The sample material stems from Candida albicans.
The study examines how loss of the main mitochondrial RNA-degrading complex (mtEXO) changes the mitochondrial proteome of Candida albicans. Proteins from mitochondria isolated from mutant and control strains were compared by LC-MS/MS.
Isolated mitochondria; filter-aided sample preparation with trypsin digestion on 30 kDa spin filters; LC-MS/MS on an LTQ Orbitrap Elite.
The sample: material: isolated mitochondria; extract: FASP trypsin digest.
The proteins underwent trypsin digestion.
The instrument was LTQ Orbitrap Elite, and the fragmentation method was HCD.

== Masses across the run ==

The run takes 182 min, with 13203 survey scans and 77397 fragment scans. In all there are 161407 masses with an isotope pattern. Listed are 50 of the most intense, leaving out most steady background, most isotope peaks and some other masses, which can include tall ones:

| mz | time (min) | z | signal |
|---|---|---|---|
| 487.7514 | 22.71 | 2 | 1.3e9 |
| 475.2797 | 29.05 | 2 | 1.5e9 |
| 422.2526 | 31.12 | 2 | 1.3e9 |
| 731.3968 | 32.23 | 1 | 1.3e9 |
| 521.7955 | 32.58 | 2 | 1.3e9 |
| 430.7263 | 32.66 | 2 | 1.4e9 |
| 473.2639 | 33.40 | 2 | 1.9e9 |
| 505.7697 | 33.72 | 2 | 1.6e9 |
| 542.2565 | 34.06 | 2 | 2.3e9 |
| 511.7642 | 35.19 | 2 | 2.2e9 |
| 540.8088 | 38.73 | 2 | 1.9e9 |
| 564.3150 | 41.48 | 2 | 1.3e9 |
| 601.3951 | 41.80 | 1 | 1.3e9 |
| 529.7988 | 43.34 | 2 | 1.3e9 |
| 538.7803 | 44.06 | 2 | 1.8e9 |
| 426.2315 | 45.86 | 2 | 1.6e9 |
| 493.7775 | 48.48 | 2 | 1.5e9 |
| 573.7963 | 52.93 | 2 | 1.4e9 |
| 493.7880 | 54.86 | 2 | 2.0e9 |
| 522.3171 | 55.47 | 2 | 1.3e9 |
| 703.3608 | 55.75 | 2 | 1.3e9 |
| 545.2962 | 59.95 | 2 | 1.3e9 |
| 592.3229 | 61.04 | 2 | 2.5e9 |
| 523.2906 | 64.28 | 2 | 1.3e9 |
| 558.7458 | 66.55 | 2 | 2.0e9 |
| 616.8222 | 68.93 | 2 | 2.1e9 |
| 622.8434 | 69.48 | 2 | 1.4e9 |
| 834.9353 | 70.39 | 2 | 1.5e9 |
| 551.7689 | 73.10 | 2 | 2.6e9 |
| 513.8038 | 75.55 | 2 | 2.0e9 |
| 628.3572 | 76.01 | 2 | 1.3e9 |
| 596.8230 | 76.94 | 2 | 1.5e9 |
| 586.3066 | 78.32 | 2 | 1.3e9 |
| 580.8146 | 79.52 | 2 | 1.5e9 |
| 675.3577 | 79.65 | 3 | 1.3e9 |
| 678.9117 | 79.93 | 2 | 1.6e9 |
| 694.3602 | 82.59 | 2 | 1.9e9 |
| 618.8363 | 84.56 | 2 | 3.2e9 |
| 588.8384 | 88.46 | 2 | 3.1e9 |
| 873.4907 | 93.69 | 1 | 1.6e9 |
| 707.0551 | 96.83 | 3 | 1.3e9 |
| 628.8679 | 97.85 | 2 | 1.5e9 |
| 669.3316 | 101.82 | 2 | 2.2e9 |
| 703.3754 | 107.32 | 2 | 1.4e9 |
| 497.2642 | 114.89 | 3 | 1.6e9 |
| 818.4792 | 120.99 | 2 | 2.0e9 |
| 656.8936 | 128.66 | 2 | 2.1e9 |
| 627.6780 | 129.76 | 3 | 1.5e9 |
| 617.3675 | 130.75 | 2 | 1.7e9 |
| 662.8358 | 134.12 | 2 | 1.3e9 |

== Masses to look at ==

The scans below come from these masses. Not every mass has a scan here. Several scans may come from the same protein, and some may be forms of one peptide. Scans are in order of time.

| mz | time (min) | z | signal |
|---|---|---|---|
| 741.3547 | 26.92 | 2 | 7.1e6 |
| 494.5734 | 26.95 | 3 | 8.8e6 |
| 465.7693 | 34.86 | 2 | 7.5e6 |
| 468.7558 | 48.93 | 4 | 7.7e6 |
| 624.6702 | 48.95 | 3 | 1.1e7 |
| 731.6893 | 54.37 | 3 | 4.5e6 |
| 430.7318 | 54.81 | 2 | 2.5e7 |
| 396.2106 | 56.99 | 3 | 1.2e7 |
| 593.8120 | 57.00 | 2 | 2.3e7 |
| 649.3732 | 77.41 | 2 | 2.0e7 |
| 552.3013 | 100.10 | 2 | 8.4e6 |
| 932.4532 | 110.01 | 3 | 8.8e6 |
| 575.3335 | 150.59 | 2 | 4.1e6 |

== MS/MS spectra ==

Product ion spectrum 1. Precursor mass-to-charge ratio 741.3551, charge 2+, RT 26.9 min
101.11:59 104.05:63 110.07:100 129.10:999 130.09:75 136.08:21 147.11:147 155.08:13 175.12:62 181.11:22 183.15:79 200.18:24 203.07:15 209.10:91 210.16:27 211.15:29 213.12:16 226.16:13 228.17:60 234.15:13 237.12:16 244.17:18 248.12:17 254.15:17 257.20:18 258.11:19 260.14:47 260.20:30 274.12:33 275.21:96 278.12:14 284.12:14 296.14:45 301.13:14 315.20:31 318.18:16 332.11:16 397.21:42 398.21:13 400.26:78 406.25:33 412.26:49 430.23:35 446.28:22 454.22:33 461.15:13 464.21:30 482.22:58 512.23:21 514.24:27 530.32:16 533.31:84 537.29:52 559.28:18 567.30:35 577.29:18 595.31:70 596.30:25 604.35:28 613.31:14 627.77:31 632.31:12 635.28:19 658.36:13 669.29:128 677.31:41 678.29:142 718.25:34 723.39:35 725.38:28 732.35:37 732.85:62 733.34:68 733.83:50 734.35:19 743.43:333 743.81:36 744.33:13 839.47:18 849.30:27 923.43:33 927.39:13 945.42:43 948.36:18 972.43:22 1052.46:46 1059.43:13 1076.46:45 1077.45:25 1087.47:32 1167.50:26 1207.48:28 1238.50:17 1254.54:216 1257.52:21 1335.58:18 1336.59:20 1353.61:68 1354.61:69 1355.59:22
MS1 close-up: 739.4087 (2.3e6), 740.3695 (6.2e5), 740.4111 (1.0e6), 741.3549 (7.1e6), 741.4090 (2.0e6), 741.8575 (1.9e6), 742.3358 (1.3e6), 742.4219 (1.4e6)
Assigned peaks:
ion	m/z
y1	147.11
y2	275.21
y3	406.25
y4	537.29
y7	923.43
y8	1052.46
y9	1167.50
y10	1254.54
y10(2+)	627.77
y11	1353.61
y11(2+)	677.31
b2	228.17
b3	315.20
b4	430.23
b5	559.28
b8	945.42
b9	1076.46
b10	1207.48
b11	1335.58
y1-H2O	129.10
y1-NH3	130.09
y2-H2O	257.20
y11-NH3	1336.59
b2-H2O	210.16
b2-NH3	211.15
b8-H2O	927.39
b8-H2O(2+)	464.21
b9-NH3	1059.43
a1	101.11
a2	200.18
prec-H2O(2+)	732.35
prec-NH3(2+)	732.85
internal-SDE	332.11
internal-SDEE	461.15
M immonium	104.05
y11+i	1354.61
Suggested sequence: KVSDEEQEMMKK (0.99)

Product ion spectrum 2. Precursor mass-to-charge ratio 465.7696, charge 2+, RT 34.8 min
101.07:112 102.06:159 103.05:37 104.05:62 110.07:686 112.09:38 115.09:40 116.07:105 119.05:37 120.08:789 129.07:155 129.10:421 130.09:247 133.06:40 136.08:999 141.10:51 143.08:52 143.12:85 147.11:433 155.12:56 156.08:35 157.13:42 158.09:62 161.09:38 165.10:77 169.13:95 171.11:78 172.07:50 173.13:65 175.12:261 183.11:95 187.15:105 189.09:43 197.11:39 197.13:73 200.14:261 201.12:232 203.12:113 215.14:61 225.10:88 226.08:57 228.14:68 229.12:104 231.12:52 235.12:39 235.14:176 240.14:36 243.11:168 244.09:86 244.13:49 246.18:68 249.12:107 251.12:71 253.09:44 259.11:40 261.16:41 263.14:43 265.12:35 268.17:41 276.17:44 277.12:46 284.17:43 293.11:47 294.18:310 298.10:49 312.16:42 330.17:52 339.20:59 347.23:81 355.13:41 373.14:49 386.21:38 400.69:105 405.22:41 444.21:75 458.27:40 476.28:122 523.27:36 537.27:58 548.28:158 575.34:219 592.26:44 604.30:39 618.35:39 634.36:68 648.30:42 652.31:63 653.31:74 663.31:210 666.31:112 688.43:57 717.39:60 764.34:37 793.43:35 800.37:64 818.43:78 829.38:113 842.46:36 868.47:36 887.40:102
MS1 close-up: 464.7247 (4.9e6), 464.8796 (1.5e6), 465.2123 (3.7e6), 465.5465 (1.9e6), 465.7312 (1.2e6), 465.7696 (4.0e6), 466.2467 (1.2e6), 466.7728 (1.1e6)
Assigned peaks:
ion	m/z
y1	147.11
y2	246.18
y3	347.23
y4	476.28
y5	575.34
y6	688.43
b2	129.07
b3	243.11
y1-H2O	129.10
y1-NH3	130.09
y8-NH3	842.46
b3-H2O	225.10
b3-NH3	226.08
a2	101.07
E immonium	102.06
Suggested sequence: AGNIVETVK (0.99)
Probable co-eluting peptide: VEFMSHDASNTR [z=3] - y1 175.12, b2 229.12, y2 276.17, y5 548.28, y6 663.31, y7 800.37, y8 887.40

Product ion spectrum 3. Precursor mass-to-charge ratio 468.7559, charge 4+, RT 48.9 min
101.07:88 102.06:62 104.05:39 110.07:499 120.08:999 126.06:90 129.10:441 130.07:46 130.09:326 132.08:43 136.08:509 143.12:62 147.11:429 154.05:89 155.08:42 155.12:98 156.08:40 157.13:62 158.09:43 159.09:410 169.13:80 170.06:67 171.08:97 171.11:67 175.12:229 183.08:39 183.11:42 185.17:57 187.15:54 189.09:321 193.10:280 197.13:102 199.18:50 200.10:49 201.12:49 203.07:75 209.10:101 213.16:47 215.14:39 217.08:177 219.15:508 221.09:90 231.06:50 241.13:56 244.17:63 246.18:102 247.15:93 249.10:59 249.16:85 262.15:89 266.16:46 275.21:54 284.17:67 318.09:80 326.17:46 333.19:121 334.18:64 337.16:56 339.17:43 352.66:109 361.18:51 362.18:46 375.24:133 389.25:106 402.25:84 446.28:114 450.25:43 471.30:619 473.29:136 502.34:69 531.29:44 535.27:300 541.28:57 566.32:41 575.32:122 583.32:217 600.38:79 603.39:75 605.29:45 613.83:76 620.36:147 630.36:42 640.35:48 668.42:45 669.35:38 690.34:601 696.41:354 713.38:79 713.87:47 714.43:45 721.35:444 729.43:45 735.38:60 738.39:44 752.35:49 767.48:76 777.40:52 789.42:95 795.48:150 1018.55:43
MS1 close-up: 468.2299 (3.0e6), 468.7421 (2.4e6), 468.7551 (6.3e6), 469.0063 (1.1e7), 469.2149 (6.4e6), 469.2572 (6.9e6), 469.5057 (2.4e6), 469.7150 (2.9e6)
Assigned peaks:
ion	m/z
y1	147.11
y2	284.17
y4	541.28
y5	640.35
y6	777.40
y8	1018.55
y10(2+)	613.83
y12(2+)	713.38
b2	171.11
b3	334.18
y1-H2O	129.10
y1-NH3	130.09
y2-H2O	266.16
a2	143.12
Q immonium	101.07
E immonium	102.06
H immonium	110.07
Y immonium	136.08
Suggested sequence: IGYIAQHALQHVEQHK (0.99)
Probable co-eluting peptide: FVDELGTR [z=2] - y1 175.12, b2 247.15, y3 333.19, b3 362.18, y4 446.28, y5 575.32, y6 690.34, y7 789.42

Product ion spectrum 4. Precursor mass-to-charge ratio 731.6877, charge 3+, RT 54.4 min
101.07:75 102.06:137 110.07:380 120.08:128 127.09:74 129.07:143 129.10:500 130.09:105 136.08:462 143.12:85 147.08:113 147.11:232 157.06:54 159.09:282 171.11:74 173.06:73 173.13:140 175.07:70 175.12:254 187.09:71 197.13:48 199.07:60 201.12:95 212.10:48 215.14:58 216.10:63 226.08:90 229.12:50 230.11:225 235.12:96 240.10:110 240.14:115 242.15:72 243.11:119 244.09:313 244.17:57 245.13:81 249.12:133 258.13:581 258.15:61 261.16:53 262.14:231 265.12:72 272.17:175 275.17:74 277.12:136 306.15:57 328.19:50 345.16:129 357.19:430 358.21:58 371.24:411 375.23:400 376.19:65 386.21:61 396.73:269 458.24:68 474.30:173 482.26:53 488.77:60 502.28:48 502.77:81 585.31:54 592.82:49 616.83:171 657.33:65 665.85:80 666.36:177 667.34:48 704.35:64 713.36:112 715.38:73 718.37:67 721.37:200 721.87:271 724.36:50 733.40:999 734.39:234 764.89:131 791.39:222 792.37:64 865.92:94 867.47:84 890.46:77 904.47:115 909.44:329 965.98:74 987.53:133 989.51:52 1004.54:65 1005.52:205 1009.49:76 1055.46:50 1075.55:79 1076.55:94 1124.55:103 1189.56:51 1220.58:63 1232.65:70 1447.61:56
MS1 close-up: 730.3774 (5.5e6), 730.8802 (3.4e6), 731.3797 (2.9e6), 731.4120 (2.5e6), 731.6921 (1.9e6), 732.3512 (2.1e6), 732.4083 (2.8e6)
Assigned peaks:
ion	m/z
y1	175.12
y3	371.24
y12(2+)	721.37
y13(2+)	764.89
y15(2+)	865.92
y16(2+)	909.44
y17(2+)	965.98
b2	175.07
b2-H2O	157.06
b3-H2O	244.09
a2	147.08
H immonium	110.07
Y immonium	136.08
y12(2+)+i	721.87
Suggested sequence: SSSISSDSRPIYMSAHDPVR with an M+1 precursor (0.90)

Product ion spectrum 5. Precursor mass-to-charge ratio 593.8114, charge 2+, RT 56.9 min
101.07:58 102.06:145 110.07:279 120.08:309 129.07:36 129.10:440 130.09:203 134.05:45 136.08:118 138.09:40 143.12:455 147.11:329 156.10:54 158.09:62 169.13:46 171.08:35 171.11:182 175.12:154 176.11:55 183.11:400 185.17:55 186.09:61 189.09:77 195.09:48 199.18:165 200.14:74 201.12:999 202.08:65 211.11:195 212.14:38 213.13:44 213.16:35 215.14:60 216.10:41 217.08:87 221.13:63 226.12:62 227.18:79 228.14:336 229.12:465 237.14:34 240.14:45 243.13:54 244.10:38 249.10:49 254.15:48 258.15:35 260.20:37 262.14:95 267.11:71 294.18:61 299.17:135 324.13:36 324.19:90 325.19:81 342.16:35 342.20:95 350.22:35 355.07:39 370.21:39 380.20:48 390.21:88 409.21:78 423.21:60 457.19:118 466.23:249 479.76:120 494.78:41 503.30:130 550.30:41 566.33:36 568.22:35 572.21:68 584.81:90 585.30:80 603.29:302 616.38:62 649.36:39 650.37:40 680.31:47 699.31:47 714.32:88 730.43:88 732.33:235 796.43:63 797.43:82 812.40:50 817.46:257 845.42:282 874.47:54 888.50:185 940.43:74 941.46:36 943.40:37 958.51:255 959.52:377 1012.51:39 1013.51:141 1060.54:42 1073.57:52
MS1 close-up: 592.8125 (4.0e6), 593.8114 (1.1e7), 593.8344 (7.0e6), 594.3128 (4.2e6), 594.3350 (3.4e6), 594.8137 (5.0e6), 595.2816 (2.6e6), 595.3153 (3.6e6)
Assigned peaks:
ion	m/z
y1	147.11
y2	262.14
y3	409.21
y4	466.23
y5	603.29
y6	732.33
y7	845.42
y7(2+)	423.21
y8	958.51
y8(2+)	479.76
b2	229.12
b3	342.20
y1-H2O	129.10
y1-NH3	130.09
y6-H2O	714.32
b2-H2O	211.11
b3-H2O	324.19
a1	102.06
a2	201.12
prec-H2O(2+)	584.81
prec-NH3(2+)	585.30
internal-VL-CO	185.17
internal-HG	195.09
internal-LL-CO	199.18
internal-VL	213.16
internal-LE-CO	215.14
internal-LL	227.18
internal-LE	243.13
internal-EH-H2O	249.10
internal-EH	267.11
internal-EHG	324.13
internal-HGF	342.16
internal-LEH	380.20
internal-HGFD	457.19
H immonium	110.07
F immonium	120.08
Suggested sequence: EVLLEHGFDK (0.99)
Probable co-eluting peptide: LNAASNLINTR [z=2] - y1 175.12, b2 228.14, b3 299.17, b4 370.21, y3 390.21, y4 503.30, y5 616.38, y6 730.43, y7 817.46, y8 888.50, y10 1073.57

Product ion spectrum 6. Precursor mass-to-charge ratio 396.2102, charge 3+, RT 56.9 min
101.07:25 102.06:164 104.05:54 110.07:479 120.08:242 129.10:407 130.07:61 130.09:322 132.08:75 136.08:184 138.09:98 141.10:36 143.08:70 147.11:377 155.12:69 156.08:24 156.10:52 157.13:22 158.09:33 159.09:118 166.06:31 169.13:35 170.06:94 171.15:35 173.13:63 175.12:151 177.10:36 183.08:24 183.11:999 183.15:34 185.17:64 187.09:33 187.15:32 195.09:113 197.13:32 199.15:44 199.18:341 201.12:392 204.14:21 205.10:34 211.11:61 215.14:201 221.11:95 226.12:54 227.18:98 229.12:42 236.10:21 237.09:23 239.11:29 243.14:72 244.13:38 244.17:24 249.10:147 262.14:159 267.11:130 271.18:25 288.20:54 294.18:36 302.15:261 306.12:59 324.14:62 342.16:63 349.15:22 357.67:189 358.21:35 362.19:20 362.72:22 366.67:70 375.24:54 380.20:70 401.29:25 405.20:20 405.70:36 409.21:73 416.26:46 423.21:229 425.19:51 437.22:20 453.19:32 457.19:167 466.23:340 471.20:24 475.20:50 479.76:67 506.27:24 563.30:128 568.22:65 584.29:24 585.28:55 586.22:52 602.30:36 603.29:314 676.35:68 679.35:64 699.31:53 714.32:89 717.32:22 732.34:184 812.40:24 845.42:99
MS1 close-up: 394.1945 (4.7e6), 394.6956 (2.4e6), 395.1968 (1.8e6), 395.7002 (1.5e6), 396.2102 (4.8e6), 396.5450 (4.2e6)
Same neutral mass as scan 5, at another charge and at about the same time. Shared peaks include that scan's y2, y3, y4, y5, y6, y7, y7(2+) and y8(2+).
Assigned peaks:
ion	m/z
y1	147.11
y2	262.14
y3	409.21
y4	466.23
y5	603.29
y5(2+)	302.15
y6	732.34
y6(2+)	366.67
y7	845.42
y7(2+)	423.21
y8(2+)	479.76
b2	229.12
y1-H2O	129.10
y1-NH3	130.09
y2-H2O	244.13
y5-H2O	585.28
y6-H2O	714.32
y6-H2O(2+)	357.67
b2-H2O	211.11
a1	102.06
a2	201.12
internal-GF-CO	177.10
internal-HG	195.09
internal-LL-CO	199.18
internal-GF	205.10
internal-LE-CO	215.14
internal-LL	227.18
internal-EH-CO	239.11
internal-LE	243.14
internal-EH-H2O	249.10
internal-EH	267.11
internal-HGF	342.16
internal-LEH-H2O	362.19
internal-LEH	380.20
internal-LEHG	437.22
internal-HGFD	457.19
internal-EHGF	471.20
H immonium	110.07
F immonium	120.08
Suggested sequence: EVLLEHGFDK (0.99)

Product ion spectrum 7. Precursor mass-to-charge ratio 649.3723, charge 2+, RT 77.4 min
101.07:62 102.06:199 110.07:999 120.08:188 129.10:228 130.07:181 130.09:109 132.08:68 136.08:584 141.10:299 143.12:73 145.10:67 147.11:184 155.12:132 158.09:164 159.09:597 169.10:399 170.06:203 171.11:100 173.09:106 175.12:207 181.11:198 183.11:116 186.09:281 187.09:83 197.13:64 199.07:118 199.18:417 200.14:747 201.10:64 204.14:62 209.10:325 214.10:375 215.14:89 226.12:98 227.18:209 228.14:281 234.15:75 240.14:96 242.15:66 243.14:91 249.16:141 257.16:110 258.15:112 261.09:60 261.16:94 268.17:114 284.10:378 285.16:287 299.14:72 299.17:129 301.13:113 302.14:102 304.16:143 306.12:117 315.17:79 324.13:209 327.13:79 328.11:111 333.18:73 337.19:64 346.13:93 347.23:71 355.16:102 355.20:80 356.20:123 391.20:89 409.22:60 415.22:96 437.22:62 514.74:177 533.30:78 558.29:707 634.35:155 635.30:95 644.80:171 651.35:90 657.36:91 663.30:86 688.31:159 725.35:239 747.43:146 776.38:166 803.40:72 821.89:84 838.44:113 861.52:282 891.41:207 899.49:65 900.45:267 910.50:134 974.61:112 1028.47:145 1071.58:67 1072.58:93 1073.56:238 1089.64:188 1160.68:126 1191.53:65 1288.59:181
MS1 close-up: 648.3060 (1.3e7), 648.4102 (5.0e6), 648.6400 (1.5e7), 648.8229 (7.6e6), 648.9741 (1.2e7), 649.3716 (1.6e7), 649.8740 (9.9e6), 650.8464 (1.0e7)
Assigned peaks:
ion	m/z
y1	147.11
y2	204.14
y3	333.18
y5	558.29
y6	657.36
y8	899.49
y10	1071.58
b2	227.18
y1-H2O	129.10
y1-NH3	130.09
y3-H2O	315.17
a2	199.18
Q immonium	101.07
E immonium	102.06
Suggested sequence: LLTAELVPQEGK (0.90)
Probable co-eluting peptide: WNPAVSPYHDLTEEER [z=3] - y1 175.12, b2 301.13, y2 304.16, y5 663.30, y6 776.38, y7 891.41, y8 1028.47, y10 1288.59

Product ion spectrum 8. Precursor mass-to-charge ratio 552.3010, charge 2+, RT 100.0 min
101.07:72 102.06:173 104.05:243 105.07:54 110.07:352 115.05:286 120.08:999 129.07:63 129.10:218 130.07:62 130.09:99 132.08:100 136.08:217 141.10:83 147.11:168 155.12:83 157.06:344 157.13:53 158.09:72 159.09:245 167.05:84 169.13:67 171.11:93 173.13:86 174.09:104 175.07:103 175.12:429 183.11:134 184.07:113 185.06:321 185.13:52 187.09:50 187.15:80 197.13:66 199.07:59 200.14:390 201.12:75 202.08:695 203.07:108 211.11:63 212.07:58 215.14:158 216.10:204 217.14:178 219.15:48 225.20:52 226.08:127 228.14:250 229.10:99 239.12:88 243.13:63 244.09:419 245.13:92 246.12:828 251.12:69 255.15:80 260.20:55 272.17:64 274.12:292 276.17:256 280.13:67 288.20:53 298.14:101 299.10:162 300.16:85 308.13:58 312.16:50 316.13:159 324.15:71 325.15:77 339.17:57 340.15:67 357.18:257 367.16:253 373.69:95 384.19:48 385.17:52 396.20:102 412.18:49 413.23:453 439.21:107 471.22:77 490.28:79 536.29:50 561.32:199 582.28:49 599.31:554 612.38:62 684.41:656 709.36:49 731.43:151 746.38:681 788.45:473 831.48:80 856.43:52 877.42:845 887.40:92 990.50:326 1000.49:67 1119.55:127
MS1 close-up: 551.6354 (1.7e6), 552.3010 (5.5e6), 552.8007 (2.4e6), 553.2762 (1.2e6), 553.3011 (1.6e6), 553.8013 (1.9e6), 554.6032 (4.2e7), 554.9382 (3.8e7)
Assigned peaks:
ion	m/z
y1	175.12
y2	288.20
y4	490.28
y5	561.32
y7	731.43
y8	788.45
b2	203.07
y1-NH3	158.09
b2-H2O	185.06
b3-H2O	298.14
b5-H2O	412.18
a2	175.07
M immonium	104.05
Suggested sequence: DSLGGLAMAIR (0.90)

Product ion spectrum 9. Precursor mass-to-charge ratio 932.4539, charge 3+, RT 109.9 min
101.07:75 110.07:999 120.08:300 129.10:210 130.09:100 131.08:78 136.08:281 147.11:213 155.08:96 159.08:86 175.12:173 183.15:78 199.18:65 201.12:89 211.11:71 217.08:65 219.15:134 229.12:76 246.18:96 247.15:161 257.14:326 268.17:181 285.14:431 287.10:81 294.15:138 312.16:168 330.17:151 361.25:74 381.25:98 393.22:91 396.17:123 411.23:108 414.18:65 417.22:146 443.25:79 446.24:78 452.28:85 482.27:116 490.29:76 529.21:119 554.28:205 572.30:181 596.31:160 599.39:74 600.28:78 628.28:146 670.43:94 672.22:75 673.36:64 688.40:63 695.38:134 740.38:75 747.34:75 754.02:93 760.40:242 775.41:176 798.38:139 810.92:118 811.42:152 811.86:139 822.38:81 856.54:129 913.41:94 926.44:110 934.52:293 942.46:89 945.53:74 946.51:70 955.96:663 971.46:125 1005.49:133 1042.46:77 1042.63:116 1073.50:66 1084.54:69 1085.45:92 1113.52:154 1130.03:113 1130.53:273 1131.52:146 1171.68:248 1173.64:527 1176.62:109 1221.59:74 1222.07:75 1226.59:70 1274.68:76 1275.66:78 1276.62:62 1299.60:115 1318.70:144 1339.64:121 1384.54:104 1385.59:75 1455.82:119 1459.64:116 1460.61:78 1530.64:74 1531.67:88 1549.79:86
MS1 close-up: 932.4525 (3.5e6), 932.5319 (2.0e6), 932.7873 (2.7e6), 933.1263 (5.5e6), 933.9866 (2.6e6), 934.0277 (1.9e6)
Assigned peaks:
ion	m/z
y1	147.11
y2	246.18
y7	688.40
y10	945.53
y12	1173.64
y13	1274.68
y22(2+)	1084.54
b2	285.14
b3	414.18
b4	529.21
b5	628.28
b7	798.38
b8	913.41
b10	1085.45
b15(2+)	811.86
y1-H2O	129.10
y1-NH3	130.09
b3-H2O	396.17
a2	257.14
a5	600.28
prec-H2O(3+)	926.44
Q immonium	101.07
H immonium	110.07
F immonium	120.08
Suggested sequence: HFEDVGLDGDIADHTPMGSLSGGQLVK (0.99)

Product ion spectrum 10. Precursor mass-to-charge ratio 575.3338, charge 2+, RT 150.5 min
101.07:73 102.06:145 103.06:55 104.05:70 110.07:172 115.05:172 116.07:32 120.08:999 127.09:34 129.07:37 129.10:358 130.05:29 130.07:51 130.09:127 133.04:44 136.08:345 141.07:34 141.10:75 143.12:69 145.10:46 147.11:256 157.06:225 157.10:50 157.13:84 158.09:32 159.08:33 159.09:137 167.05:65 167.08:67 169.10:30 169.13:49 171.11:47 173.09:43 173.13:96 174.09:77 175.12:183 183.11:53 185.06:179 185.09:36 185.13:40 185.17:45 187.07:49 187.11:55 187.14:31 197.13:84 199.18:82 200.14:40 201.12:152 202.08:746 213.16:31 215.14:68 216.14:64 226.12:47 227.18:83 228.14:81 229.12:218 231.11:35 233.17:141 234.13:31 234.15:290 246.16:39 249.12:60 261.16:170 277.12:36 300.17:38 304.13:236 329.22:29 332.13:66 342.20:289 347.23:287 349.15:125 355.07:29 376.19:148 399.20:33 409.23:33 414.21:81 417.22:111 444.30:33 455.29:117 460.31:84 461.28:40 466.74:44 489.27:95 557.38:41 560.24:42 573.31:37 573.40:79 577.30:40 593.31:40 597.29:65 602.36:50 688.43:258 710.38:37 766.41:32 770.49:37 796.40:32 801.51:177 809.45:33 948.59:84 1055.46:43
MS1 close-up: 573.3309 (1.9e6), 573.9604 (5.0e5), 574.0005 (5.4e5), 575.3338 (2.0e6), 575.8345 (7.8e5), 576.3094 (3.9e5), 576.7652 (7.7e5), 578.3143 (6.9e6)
Assigned peaks:
ion	m/z
y1	147.11
y2	234.15
y3	347.23
y4	460.31
y5	573.40
y6	688.43
y7	801.51
y8	948.59
b2	202.08
b3	349.15
y1-H2O	129.10
y1-NH3	130.09
y2-H2O	216.14
y3-H2O	329.22
b2-NH3	185.06
b3-NH3	332.13
b5-NH3	560.24
a2	174.09
internal-LDL	342.20
internal-FLD	376.19
internal-LDLI	455.29
internal-FLDL	489.27
F immonium	120.08
Suggested sequence: SNFLDLILSK (0.50); else SNFLDLLLSK (0.50)
These differ only by I and L, which have the same mass.

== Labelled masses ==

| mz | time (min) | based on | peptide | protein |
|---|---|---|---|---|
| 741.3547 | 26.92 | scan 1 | KVSDEEQEMMKK | ELF1 |
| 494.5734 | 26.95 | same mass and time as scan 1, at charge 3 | KVSDEEQEMMKK | ELF1 |
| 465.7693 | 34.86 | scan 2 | AGNIVETVK | COG6 |
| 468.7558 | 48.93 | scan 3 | IGYIAQHALQHVEQHK | ELF1 |
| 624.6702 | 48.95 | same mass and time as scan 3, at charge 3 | IGYIAQHALQHVEQHK | ELF1 |
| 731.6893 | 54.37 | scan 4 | SSSISSDSRPIYMSAHDPVR with an M+1 precursor | COG6 |
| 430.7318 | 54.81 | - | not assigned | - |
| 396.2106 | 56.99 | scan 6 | EVLLEHGFDK | ELF1 |
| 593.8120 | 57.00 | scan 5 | EVLLEHGFDK | ELF1 |
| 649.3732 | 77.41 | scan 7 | LLTAELVPQEGK | ELF1 |
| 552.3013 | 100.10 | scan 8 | DSLGGLAMAIR | ELF1 |
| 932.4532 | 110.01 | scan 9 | HFEDVGLDGDIADHTPMGSLSGGQLVK | ELF1 |
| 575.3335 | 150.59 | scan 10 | SNFLDLILSK (I or L uncertain) | COG6 |

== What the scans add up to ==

- Scans 1, 3, 5, 6, 7, 8 and 9: 6 peptides of Elf1p (ELF1, A0A1D8PTY4). These scans cover residues 853-864, 873-888, 915-926, 972-981, 1009-1035 and 1061-1071 of its 1195 residues.
- Scans 2, 4 and 10: 3 peptides of Conserved oligomeric Golgi complex subunit 6 (COG6, Q59MF9). These scans cover residues 379-398, 489-497 and 601-610 of its 771 residues.